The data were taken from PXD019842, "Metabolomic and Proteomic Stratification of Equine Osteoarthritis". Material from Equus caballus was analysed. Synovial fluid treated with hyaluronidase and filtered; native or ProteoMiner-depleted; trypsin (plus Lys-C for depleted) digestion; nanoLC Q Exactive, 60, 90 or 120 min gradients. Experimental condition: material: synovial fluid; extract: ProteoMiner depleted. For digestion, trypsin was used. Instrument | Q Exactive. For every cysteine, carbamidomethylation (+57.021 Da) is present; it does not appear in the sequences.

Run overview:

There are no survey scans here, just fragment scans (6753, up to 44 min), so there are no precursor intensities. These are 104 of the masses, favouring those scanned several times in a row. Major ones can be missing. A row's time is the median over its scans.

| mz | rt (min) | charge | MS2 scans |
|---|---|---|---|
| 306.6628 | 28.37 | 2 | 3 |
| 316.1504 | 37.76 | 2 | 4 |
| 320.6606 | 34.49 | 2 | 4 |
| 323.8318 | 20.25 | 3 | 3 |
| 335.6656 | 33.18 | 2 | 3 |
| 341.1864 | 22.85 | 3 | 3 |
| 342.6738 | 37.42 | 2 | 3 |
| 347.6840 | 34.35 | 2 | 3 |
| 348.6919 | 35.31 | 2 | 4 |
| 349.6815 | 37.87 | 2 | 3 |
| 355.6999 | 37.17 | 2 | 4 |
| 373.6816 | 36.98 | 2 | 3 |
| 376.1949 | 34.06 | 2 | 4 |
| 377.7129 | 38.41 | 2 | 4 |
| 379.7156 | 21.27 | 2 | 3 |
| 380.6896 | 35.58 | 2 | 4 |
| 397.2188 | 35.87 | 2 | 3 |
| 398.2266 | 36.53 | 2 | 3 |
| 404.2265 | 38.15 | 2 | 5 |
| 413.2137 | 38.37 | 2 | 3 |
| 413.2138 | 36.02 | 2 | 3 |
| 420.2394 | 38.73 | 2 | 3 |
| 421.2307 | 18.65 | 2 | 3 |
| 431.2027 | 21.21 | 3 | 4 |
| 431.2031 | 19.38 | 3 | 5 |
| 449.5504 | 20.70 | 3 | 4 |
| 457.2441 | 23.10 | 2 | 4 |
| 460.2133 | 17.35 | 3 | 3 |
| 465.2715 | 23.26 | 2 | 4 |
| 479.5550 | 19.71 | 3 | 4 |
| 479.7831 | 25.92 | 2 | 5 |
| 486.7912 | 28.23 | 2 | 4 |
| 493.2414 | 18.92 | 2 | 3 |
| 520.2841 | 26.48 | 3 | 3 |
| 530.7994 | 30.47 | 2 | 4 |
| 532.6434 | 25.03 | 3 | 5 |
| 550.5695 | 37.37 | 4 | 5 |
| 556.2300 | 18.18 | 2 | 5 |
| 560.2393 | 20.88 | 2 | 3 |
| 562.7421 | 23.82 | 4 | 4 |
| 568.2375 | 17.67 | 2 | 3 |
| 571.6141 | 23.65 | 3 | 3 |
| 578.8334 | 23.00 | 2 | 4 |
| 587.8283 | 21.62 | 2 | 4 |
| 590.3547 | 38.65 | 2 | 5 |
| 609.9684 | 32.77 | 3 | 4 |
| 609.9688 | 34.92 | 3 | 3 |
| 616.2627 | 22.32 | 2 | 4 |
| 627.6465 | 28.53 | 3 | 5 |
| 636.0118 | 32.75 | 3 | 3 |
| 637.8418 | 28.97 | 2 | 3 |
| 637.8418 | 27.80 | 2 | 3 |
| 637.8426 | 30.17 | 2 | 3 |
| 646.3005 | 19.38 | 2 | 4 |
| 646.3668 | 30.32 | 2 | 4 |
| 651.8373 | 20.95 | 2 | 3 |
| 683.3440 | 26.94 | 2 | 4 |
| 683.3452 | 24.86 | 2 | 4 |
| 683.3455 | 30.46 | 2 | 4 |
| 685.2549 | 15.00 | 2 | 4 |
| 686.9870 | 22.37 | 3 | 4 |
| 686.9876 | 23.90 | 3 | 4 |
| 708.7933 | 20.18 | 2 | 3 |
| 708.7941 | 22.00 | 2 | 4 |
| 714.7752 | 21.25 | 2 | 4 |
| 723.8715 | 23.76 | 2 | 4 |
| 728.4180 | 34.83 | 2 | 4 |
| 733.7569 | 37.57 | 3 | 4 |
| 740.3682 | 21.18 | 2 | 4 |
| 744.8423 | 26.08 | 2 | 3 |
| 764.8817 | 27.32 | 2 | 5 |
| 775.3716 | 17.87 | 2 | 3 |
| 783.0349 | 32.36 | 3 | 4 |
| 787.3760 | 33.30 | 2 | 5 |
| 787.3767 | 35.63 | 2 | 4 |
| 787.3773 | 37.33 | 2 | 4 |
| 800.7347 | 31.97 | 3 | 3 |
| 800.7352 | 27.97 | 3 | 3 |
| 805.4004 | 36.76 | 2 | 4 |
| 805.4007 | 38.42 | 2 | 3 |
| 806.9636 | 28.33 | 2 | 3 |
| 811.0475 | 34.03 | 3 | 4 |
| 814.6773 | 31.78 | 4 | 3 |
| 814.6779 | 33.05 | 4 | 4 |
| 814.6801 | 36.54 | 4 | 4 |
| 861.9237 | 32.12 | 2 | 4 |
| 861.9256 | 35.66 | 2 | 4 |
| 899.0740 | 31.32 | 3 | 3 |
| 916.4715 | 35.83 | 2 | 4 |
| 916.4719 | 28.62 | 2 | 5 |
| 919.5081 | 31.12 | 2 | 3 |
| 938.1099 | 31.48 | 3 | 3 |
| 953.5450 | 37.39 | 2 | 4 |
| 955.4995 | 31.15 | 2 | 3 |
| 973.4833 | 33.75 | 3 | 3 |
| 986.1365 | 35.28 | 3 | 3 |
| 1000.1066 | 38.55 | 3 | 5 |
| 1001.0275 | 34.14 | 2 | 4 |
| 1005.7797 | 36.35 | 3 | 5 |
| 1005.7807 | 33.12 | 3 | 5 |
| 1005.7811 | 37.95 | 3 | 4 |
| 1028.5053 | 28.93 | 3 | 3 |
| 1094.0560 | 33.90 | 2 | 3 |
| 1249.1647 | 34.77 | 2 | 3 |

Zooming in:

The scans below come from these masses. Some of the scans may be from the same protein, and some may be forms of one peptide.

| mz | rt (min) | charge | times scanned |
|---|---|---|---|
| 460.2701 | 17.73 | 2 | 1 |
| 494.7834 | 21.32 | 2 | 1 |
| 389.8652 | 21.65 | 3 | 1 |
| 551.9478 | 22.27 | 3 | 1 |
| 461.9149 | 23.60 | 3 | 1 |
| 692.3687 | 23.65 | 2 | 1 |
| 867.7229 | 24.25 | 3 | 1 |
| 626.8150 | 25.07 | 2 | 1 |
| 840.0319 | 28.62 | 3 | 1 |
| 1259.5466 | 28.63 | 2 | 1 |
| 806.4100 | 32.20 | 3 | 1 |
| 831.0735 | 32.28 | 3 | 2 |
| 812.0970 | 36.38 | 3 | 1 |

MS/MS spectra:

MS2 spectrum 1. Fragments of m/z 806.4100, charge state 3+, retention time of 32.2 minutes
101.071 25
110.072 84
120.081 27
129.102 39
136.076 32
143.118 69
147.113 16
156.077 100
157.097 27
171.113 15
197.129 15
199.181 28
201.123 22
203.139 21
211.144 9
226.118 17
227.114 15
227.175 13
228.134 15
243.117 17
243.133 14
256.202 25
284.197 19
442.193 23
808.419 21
Fragment assignments: nothing assigned
Matches: unidentified

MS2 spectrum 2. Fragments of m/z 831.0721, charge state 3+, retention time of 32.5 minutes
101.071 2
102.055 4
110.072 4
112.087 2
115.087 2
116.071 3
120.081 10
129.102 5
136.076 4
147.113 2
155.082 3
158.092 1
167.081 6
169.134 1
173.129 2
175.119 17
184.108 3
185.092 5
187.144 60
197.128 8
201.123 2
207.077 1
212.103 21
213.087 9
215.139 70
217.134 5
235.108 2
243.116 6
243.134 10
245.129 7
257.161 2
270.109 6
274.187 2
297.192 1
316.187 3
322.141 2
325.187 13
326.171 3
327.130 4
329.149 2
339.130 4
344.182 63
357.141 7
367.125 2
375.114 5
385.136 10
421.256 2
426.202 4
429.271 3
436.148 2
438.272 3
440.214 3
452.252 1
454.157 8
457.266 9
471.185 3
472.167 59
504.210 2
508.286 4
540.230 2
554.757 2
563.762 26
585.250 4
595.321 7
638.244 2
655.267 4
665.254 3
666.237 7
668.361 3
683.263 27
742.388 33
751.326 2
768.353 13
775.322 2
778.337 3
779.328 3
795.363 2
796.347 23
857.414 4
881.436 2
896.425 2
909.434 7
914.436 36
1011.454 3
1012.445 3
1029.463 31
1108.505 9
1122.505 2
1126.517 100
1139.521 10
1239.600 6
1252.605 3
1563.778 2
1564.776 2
Fragment assignments:
- y1, 175.119
- y2, 274.187
- y3, 421.256
- y4, 508.286
- y5, 595.321
- y6, 742.388
- y7, 857.414
- y8, 914.436
- y9, 1029.463
- y10, 1126.517
- y10²⁺, 563.762
- y11, 1239.600
- y14, 1564.776
- b2, 215.139
- b3, 344.182
- b4, 457.266
- b11, 1139.521
- b12, 1252.605
- y1-NH3, 158.092
- y2-NH3, 257.161
- y8-H2O, 896.425
- y9-H2O, 1011.454
- y9-NH3, 1012.445
- y10-H2O, 1108.505
- y10-H2O²⁺, 554.757
- b2-H2O, 197.128
- b3-H2O, 326.171
- b9-H2O, 909.434
- b11-NH3, 1122.505
- a2, 187.144
- a3, 316.187
- a4, 429.271
- PG internal, 155.082
- DP-CO internal, 185.092
- DP internal, 213.087
- FS internal, 235.108
- LE internal, 243.134
- PDG internal, 270.109
- FSS internal, 322.141
- PDGD internal, 385.136
- PGNSD internal, 471.185
- immonium E, 102.055
- immonium R-NH3, 112.087
- immonium F, 120.081
Matches:
1. TLEIPGNSDPN(+0.98)IIPDGDFSSFVR (prob. 0.80)
2. TLEIPGN(+0.98)SDPNIIPDGDFSSFVR (prob. 0.15)
The doubt is over which residue is modified.
From: C4a anaphylatoxin (LOC100059239, A0A9L0R7H5)

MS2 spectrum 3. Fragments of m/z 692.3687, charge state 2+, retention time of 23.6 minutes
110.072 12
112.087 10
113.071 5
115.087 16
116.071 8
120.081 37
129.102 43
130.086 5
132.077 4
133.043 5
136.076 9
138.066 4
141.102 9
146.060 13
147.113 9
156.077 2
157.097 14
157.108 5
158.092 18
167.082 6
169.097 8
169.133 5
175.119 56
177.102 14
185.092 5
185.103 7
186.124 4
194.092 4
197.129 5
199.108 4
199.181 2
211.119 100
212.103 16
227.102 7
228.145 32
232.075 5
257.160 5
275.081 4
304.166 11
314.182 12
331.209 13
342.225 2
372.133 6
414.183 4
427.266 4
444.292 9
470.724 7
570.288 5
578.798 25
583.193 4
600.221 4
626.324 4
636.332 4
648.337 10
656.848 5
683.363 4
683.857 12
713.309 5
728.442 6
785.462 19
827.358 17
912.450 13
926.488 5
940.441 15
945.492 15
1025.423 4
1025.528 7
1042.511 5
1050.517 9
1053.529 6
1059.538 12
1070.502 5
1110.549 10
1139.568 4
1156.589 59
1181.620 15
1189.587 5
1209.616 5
Fragment assignments:
- y1, 175.119
- y3, 331.209
- y4, 444.292
- y7, 728.442
- y8, 785.462
- y9, 945.492
- y10, 1059.538
- y11, 1156.589
- y11²⁺, 578.798
- y12²⁺, 656.848
- b2, 228.145
- b7, 713.309
- b8, 827.358
- b8²⁺, 414.183
- b9, 940.441
- b9²⁺, 470.724
- b10, 1053.529
- b11, 1110.549
- b12, 1209.616
- y1-H2O, 157.108
- y1-NH3, 158.092
- y2-NH3, 257.160
- y3-NH3, 314.182
- y4-NH3, 427.266
- y10-NH3, 1042.511
- y11-NH3, 1139.568
- y11-NH3²⁺, 570.288
- y12-NH3²⁺, 648.337
- b2-NH3, 211.119
- a9, 912.450
- a10, 1025.528
- a12, 1181.620
- precursor-H2O²⁺, 683.363
- precursor-NH3²⁺, 683.857
- GV-CO internal, 129.102
- GV internal, 157.097
- PN internal, 212.103
- NC internal, 275.081
- PNC internal, 372.133
- PNCGGN internal, 600.221
- immonium R-NH3, 112.087
- immonium C(cam), 133.043
Matches:
1. ARPNCGGNLLGVR (prob. 0.99)
From: Aggrecan core protein (ACAN, F7C3C6)

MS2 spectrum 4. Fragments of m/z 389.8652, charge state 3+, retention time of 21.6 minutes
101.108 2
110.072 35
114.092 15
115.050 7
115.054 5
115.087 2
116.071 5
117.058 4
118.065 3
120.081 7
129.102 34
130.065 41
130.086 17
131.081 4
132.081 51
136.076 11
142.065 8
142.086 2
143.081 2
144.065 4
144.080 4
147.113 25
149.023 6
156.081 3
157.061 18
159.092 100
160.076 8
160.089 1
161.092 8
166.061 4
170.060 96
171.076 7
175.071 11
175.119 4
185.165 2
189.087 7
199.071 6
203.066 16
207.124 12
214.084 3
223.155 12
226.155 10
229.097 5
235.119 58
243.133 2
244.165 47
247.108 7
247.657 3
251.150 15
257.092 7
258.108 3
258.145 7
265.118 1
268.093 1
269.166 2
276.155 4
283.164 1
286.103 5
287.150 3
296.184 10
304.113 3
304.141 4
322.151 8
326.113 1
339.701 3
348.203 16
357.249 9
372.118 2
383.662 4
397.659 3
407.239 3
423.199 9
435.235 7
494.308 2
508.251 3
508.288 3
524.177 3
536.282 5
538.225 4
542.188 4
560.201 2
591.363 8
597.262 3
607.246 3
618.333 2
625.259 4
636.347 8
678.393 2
Fragment assignments:
- y1, 147.113
- y2, 244.165
- y3, 357.249
- y4, 494.308
- y4²⁺, 247.657
- y5, 591.363
- y5²⁺, 296.184
- y6, 678.393
- y6²⁺, 339.701
- y1-H2O, 129.102
- y1-NH3, 130.086
- y2-H2O, 226.155
- SDT-H2O internal, 286.103
- SDT internal, 304.113
- SPH-H2O internal, 304.141
- SPH internal, 322.151
- PHI internal, 348.203
- TSPH internal, 423.199
- SPHI internal, 435.235
- immonium K, 101.108
- immonium H, 110.072
- immonium W, 159.092
Matches:
1. WSDTSPHIPK (prob. 0.99)
From: Plasminogen (PLG, A0A9L0SQ87)

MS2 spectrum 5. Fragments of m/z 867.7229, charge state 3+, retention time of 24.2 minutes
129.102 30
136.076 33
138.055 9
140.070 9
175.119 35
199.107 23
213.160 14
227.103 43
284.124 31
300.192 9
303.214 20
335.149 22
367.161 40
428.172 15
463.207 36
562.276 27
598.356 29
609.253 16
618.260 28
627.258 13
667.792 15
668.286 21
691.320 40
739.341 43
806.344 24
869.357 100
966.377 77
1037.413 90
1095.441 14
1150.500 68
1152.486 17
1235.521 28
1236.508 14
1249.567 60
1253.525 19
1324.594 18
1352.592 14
Fragment assignments:
- y1, 175.119
- y2, 335.149
- y3, 463.207
- y4, 562.276
- y5, 691.320
- y6, 806.344
- y7, 966.377
- y8, 1037.413
- y9, 1150.500
- y10, 1249.567
- b5, 668.286
- b7, 869.357
- b9, 1095.441
- b10, 1152.486
- b11, 1253.525
- b11²⁺, 627.258
- b12, 1352.592
- b11-H2O, 1235.521
- b11-NH3, 1236.508
- b11-H2O²⁺, 618.260
- b12-H2O²⁺, 667.792
- a12, 1324.594
- PE-CO internal, 199.107
- VL internal, 213.160
- PE internal, 227.103
- PEG internal, 284.124
- TVV internal, 300.192
- immonium Y, 136.076
Matches:
1. SRCTYSNPEGTVVLACDEVQCR (prob. 0.99)
From: Carboxypeptidase N subunit 2 (CPN2, A0A9L0SFU2)

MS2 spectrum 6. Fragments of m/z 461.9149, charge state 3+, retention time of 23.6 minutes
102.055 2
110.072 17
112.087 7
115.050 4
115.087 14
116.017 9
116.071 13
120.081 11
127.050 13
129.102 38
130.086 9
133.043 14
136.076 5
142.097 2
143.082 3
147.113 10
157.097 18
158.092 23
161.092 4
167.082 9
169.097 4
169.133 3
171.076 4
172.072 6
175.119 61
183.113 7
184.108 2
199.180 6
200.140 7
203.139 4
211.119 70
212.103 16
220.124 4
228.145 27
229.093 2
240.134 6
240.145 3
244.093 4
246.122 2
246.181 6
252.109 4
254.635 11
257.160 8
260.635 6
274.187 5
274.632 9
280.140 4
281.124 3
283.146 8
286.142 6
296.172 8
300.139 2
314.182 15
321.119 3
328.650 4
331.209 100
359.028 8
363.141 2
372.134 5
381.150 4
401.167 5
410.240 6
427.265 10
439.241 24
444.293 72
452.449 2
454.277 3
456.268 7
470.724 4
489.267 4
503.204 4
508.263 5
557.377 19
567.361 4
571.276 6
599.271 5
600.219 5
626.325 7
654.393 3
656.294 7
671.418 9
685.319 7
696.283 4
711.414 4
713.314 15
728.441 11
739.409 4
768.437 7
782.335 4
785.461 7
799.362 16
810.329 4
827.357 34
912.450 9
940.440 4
The same neutral mass as scan 3, at another charge and at about the same time. Recurring here: that scan's b8, b9, b9²⁺, y1, y3, y4, y7 and y8.
Fragment assignments:
- y1, 175.119
- y2, 274.187
- y3, 331.209
- y4, 444.293
- y5, 557.377
- y6, 671.418
- y7, 728.441
- y8, 785.461
- b2, 228.145
- b4, 439.241
- b4²⁺, 220.124
- b5, 599.271
- b5²⁺, 300.139
- b6, 656.294
- b6²⁺, 328.650
- b7, 713.314
- b8, 827.357
- b9, 940.440
- b9²⁺, 470.724
- y1-NH3, 158.092
- y2-NH3, 257.160
- y3-NH3, 314.182
- y4-NH3, 427.265
- y6-NH3, 654.393
- y7-NH3, 711.414
- y8-NH3, 768.437
- b2-NH3, 211.119
- b7-NH3, 696.283
- b8-NH3, 810.329
- a5, 571.276
- a7, 685.319
- a8, 799.362
- a9, 912.450
- GG internal, 115.050
- GV-CO internal, 129.102
- GV internal, 157.097
- GN internal, 172.072
- PN-CO internal, 184.108
- PN internal, 212.103
- GGN internal, 229.093
- PNC internal, 372.134
- PNCGGN internal, 600.219
- immonium R-NH3, 112.087
- immonium C(cam), 133.043
Matches:
1. ARPNCGGNLLGVR (prob. 0.99)
From: Aggrecan core protein (ACAN, F7C3C6)

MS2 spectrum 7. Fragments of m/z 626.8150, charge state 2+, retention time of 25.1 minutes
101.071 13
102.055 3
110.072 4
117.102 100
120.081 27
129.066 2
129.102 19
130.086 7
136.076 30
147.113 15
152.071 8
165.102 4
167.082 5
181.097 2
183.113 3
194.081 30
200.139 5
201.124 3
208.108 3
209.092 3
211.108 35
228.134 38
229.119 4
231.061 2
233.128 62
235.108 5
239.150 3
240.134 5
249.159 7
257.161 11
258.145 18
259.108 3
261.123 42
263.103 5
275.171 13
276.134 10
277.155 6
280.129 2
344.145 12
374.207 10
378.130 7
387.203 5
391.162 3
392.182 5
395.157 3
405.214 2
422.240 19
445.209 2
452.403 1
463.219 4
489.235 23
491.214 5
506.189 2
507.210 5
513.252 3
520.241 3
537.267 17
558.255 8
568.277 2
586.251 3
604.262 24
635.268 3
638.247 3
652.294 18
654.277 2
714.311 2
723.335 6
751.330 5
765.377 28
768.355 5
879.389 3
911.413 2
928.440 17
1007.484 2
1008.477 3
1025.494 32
Fragment assignments:
- y1, 147.113
- y2, 275.171
- y3, 422.240
- y4, 537.267
- y5, 652.294
- y6, 765.377
- y7, 928.440
- y8, 1025.494
- y8²⁺, 513.252
- b2, 228.134
- y1-H2O, 129.102
- y1-NH3, 130.086
- y2-H2O, 257.161
- y2-NH3, 258.145
- y3-NH3, 405.214
- y4-NH3, 520.241
- y5-NH3, 635.268
- y7-NH3, 911.413
- y8-H2O, 1007.484
- y9-H2O²⁺, 568.277
- b2-NH3, 211.108
- a2, 200.139
- LDD internal, 344.145
- PYL internal, 374.207
- DDF internal, 378.130
- DFQ internal, 391.162
- YLD internal, 392.182
- PYLD internal, 489.235
- LDDF internal, 491.214
- DDFQ internal, 506.189
- YLDD internal, 507.210
- PYLDD internal, 604.262
- PYLDDF internal, 751.330
- immonium Q, 101.071
- immonium F, 120.081
- immonium Y, 136.076
Matches:
1. VQPYLDDFQK (prob. 0.99)
From: Apolipoprotein A-I (APOA1, A0A9L0RR06)

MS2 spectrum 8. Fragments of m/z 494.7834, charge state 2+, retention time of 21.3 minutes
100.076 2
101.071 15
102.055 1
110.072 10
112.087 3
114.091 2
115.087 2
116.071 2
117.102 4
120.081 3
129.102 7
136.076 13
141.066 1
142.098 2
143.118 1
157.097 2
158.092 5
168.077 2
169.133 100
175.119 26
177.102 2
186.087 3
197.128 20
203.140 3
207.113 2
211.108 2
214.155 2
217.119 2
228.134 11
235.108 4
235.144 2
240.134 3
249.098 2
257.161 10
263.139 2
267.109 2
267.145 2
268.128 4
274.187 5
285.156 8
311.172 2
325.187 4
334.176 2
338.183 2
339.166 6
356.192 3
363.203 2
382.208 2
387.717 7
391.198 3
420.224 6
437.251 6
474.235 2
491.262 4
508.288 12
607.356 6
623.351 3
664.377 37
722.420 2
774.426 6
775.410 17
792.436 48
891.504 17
Fragment assignments:
- y1, 175.119
- y2, 274.187
- y3, 437.251
- y4, 508.288
- y5, 607.356
- y6, 664.377
- y7, 792.436
- y8, 891.504
- b2, 197.128
- b3, 325.187
- b4, 382.208
- y1-NH3, 158.092
- y2-NH3, 257.161
- y3-NH3, 420.224
- y4-NH3, 491.262
- y7-NH3, 775.410
- a2, 169.133
- GV-CO internal, 129.102
- GV internal, 157.097
- QG internal, 186.087
- AY-CO internal, 207.113
- VQ internal, 228.134
- AY internal, 235.108
- YV-CO internal, 235.144
- YV internal, 263.139
- VQG internal, 285.156
- VAY internal, 334.176
- QGVA internal, 356.192
- GVAY internal, 391.198
- immonium Q, 101.071
- immonium R-NH3, 112.087
- immonium Y, 136.076
Matches:
1. PVQGVAYVR (prob. 0.99)
From: C4a anaphylatoxin (LOC100059239, A0A9L0R7H5)

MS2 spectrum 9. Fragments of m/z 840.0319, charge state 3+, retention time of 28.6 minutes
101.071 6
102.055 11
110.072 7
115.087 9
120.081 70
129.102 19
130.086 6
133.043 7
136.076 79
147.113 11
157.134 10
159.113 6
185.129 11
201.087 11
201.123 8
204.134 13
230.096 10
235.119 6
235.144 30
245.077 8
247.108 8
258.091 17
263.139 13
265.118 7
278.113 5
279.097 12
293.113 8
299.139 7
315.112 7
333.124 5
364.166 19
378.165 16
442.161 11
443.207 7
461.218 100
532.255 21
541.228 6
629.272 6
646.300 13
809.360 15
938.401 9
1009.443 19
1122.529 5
Fragment assignments:
- y1, 147.113
- y2, 204.134
- y3, 364.166
- y4, 461.218
- y5, 532.255
- y6, 646.300
- y7, 809.360
- y8, 938.401
- y9, 1009.443
- y10, 1122.529
- b2, 263.139
- b3, 378.165
- b4, 541.228
- y1-H2O, 129.102
- y1-NH3, 130.086
- y4-H2O, 443.207
- y6-NH3, 629.272
- a2, 235.144
- AI-CO internal, 157.134
- AI internal, 185.129
- AE internal, 201.087
- PC-CO internal, 230.096
- DE internal, 245.077
- PC internal, 258.091
- YE-CO internal, 265.118
- YN internal, 278.113
- YD internal, 279.097
- YE internal, 293.113
- PCG internal, 315.112
- YDY internal, 442.161
- immonium E, 102.055
- immonium F, 120.081
- immonium C(cam), 133.043
- immonium Y, 136.076
Matches:
1. VYDYYETDEFAIAEYNAPCGK (prob. 0.99)
From: Alpha-2-macroglobulin (A2M, F6RI47)

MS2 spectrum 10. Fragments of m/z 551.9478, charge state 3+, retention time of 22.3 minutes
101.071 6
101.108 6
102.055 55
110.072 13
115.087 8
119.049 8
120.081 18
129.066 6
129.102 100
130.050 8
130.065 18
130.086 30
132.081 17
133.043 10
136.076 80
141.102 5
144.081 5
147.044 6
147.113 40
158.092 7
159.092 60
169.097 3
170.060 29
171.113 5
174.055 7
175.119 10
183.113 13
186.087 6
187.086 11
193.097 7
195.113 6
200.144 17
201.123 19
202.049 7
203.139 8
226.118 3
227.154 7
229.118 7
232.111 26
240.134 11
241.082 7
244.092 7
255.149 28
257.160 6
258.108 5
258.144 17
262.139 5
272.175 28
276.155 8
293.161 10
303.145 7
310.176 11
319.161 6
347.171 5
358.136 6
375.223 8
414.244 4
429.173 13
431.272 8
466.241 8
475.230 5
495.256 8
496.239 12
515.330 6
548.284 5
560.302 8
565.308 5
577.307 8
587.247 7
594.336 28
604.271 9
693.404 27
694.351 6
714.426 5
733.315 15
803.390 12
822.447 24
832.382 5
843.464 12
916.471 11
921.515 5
Fragment assignments:
- y1, 147.113
- y3, 431.272
- y4, 594.336
- y5, 693.404
- y6, 822.447
- y7, 921.515
- b2, 347.171
- b3, 475.230
- b4, 604.271
- b5, 733.315
- b6, 832.382
- y1-H2O, 129.102
- y1-NH3, 130.086
- y2-H2O, 257.160
- y2-NH3, 258.144
- y3-NH3, 414.244
- y4-NH3, 577.307
- b4-NH3, 587.247
- a1, 101.108
- EVYR internal, 548.284
- immonium Q, 101.071
- immonium E, 102.055
- immonium Y, 136.076
- immonium W, 159.092
Matches:
1. KW(+31.99)QEEVEVYRQK (prob. 0.90)
From: Apolipoprotein A-I (APOA1, A0A9L0RR06)

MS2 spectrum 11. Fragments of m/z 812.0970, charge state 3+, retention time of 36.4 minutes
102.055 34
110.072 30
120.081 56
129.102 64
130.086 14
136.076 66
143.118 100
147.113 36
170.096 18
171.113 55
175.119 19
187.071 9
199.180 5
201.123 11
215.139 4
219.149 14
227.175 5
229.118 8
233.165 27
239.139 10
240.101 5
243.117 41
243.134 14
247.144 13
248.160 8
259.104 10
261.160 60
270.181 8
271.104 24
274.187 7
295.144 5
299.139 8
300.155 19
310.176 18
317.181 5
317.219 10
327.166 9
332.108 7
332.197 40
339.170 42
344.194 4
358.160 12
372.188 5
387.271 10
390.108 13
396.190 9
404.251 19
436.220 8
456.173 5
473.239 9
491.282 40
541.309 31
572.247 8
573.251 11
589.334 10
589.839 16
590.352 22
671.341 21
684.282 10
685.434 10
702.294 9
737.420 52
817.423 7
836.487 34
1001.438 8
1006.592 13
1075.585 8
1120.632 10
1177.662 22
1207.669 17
Fragment assignments:
- y1, 147.113
- y3, 317.219
- y4, 404.251
- y5, 491.282
- y6, 590.352
- y7, 737.420
- y8, 836.487
- y10, 1006.592
- y11, 1120.632
- y12, 1207.669
- b2, 171.113
- b3, 300.155
- b10, 1001.438
- y1-H2O, 129.102
- y1-NH3, 130.086
- a2, 143.118
- SNG internal, 259.104
- GLV internal, 270.181
- SED internal, 332.108
- EDL internal, 358.160
- LSNG internal, 372.188
- immonium E, 102.055
- immonium F, 120.081
Matches:
1. GIEAGSEDLEILSNGLVFVSSGLK (prob. 0.99)
From: Paraoxonase (PON1, A0A9L0T0M3)

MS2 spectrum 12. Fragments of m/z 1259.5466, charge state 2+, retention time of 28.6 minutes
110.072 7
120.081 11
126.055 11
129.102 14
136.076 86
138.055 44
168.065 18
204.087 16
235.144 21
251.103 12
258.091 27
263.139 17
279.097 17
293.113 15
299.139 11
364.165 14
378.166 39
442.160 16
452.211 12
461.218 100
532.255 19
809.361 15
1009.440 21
Same neutral mass as scan 9, in a different charge state and at about the same time. Recurring here: that scan's b2, b3, y3, y4, y5, y7 and y9.
Fragment assignments:
- y3, 364.165
- y4, 461.218
- y5, 532.255
- y7, 809.361
- y9, 1009.440
- b2, 263.139
- b3, 378.166
- y1-H2O, 129.102
- a2, 235.144
- YD-CO internal, 251.103
- PC internal, 258.091
- YD internal, 279.097
- YE internal, 293.113
- YDY internal, 442.160
- immonium F, 120.081
- immonium Y, 136.076
Matches:
1. VYDYYETDEFAIAEYNAPCGK (prob. 0.90)
From: Alpha-2-macroglobulin (A2M, F6RI47)

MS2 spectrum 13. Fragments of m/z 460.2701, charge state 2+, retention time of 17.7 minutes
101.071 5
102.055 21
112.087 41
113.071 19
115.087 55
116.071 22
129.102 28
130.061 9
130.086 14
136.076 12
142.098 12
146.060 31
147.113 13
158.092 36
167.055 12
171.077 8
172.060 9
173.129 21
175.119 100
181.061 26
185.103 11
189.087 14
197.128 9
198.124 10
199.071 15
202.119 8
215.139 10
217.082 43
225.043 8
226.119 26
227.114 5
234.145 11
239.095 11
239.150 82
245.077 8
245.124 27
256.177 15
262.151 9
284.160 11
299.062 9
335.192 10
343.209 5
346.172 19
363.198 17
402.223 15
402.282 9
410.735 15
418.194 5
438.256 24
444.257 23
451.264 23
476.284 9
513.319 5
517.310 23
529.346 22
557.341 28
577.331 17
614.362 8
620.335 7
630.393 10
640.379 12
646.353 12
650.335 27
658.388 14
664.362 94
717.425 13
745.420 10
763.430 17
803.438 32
Fragment assignments:
- y1, 175.119
- y2, 262.151
- y3, 363.198
- y4, 476.284
- y5, 577.331
- y6, 664.362
- y7²⁺, 410.735
- b2, 256.177
- b3, 343.209
- b4, 444.257
- b5, 557.341
- b6, 658.388
- b7, 745.420
- y1-NH3, 158.092
- y2-NH3, 245.124
- y3-NH3, 346.172
- y6-H2O, 646.353
- y7-NH3, 803.438
- y7-NH3²⁺, 402.223
- b2-NH3, 239.150
- b6-H2O, 640.379
- a5, 529.346
- a6, 630.393
- a7, 717.425
- precursor-H2O²⁺, 451.264
- ST-H2O internal, 171.077
- ST internal, 189.087
- TI-H2O internal, 197.128
- TI internal, 215.139
- immonium R-NH3, 112.087
Matches:
1. VRSTITSR (prob. 0.99)
From: Inter-alpha-trypsin inhibitor heavy chain 2 (ITIH2, F7DAF6)

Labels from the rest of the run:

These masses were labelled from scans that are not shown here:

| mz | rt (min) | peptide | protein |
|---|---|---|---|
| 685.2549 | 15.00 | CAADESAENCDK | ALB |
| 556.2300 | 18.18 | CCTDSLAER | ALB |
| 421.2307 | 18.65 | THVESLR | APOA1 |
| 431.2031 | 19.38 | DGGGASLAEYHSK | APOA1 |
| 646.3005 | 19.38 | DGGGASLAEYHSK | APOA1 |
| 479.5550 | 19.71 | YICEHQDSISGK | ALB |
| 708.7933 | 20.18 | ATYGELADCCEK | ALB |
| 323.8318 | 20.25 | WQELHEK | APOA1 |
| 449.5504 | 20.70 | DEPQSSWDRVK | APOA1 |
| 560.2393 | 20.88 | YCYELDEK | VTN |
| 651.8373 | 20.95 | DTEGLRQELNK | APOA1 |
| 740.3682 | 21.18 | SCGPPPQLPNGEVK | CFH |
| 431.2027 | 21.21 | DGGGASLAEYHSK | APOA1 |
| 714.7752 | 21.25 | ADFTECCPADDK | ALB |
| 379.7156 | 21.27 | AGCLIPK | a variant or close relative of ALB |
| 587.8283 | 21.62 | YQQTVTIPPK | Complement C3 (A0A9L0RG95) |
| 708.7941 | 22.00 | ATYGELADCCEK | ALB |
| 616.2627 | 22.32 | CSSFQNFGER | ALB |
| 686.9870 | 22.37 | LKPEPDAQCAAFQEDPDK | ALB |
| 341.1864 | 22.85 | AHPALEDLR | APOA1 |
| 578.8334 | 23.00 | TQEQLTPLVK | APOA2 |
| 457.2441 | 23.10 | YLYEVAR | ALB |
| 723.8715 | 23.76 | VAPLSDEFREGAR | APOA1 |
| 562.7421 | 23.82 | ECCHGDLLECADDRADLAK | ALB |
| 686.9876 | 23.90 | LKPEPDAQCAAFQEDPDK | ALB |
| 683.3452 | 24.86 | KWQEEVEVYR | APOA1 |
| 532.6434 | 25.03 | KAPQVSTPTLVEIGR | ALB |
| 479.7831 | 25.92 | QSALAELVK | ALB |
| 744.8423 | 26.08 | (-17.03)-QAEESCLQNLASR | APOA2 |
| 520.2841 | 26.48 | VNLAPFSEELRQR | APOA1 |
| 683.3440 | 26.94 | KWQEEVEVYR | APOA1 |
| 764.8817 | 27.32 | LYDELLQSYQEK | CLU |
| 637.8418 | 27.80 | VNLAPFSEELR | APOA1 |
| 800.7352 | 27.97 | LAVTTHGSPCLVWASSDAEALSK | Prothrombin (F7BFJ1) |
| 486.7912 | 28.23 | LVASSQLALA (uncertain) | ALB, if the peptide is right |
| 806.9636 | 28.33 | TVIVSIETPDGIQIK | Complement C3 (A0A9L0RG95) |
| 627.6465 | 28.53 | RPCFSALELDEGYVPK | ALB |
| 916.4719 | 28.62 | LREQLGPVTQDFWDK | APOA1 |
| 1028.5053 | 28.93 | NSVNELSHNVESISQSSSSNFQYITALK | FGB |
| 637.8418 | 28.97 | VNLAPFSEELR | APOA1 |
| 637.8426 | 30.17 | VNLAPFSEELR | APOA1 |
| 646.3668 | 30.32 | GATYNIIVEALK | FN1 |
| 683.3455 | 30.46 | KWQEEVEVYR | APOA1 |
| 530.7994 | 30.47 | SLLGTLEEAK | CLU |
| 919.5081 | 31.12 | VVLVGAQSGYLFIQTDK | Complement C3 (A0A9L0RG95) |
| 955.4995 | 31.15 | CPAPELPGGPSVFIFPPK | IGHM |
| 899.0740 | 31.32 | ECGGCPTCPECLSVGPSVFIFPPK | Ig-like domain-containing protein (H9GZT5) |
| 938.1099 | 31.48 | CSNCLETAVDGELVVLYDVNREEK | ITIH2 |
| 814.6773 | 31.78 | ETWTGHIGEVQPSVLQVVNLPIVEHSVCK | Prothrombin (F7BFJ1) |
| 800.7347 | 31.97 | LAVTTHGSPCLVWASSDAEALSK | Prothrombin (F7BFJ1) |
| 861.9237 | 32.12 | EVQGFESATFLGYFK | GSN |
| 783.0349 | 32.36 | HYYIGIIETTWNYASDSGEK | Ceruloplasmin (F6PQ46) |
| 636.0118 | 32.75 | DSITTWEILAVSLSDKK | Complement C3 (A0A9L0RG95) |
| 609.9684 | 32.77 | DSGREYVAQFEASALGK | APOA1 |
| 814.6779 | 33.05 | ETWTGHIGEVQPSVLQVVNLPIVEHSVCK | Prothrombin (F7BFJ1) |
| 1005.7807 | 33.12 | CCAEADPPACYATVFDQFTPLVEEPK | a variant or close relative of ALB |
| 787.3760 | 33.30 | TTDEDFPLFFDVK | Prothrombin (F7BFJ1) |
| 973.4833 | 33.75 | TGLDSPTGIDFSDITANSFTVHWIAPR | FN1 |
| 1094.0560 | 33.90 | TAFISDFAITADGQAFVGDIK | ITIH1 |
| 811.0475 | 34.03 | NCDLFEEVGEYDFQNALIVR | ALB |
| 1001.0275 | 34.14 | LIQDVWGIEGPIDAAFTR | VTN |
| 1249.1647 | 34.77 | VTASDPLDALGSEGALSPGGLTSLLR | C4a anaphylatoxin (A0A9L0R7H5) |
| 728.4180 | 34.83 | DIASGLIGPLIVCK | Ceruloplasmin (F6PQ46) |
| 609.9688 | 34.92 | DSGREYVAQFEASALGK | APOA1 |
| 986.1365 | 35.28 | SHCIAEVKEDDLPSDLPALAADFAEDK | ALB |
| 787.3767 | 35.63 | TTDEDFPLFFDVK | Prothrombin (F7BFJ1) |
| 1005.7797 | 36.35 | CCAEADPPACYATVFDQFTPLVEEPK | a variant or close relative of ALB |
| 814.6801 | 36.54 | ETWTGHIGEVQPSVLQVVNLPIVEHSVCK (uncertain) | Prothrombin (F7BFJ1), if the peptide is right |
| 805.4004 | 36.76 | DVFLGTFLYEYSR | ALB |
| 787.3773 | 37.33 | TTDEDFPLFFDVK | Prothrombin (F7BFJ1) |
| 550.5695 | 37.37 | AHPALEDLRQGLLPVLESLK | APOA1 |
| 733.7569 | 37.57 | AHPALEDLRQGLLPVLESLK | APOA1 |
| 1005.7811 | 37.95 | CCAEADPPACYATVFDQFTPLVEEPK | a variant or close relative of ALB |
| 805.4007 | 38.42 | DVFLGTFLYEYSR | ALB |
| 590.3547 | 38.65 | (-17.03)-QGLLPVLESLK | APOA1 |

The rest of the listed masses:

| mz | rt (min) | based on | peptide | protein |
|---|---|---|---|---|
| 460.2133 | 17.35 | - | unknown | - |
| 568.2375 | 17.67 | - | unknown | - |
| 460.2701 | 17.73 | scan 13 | VRSTITSR | ITIH2 |
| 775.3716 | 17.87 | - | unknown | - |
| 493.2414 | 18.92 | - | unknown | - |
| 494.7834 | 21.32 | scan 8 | PVQGVAYVR | C4a anaphylatoxin (A0A9L0R7H5) |
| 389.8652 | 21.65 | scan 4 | WSDTSPHIPK | PLG |
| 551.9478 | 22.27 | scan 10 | KW(+31.99)QEEVEVYRQK | APOA1 |
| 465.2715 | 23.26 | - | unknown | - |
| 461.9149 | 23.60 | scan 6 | ARPNCGGNLLGVR | ACAN |
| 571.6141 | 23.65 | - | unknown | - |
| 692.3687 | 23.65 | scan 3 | ARPNCGGNLLGVR | ACAN |
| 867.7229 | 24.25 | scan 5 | SRCTYSNPEGTVVLACDEVQCR | CPN2 |
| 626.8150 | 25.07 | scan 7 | VQPYLDDFQK | APOA1 |
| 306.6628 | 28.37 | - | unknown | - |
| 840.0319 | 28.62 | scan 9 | VYDYYETDEFAIAEYNAPCGK | A2M |
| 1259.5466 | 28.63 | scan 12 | VYDYYETDEFAIAEYNAPCGK | A2M |
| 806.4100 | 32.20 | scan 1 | unknown | - |
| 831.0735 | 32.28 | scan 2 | TLEIPGNSDPN(+0.98)IIPDGDFSSFVR (site uncertain) | C4a anaphylatoxin (A0A9L0R7H5) |
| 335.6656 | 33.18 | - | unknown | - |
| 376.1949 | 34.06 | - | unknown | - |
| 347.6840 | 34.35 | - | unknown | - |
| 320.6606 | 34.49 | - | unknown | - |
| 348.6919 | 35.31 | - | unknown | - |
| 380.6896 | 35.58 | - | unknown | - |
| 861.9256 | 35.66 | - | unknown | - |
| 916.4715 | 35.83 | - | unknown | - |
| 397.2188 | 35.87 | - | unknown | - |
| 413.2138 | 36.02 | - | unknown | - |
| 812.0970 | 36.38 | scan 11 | GIEAGSEDLEILSNGLVFVSSGLK | PON1 |
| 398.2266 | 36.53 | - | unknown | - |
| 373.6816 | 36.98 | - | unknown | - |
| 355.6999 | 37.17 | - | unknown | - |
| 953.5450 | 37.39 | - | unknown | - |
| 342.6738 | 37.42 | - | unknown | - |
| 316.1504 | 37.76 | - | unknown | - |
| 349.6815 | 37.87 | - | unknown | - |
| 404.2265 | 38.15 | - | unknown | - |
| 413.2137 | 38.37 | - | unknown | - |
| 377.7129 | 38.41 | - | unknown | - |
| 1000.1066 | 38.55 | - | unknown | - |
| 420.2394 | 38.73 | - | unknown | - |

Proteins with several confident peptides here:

- Scans 2 and 8: 2 peptides of C4a anaphylatoxin (LOC100059239, A0A9L0R7H5). These scans cover residues 275-283 and 957-979 of its 1744 residues.
- Scans 7 and 10: 2 peptides of Apolipoprotein A-I (APOA1, A0A9L0RR06). These scans cover residues 120-141 of its 251 residues.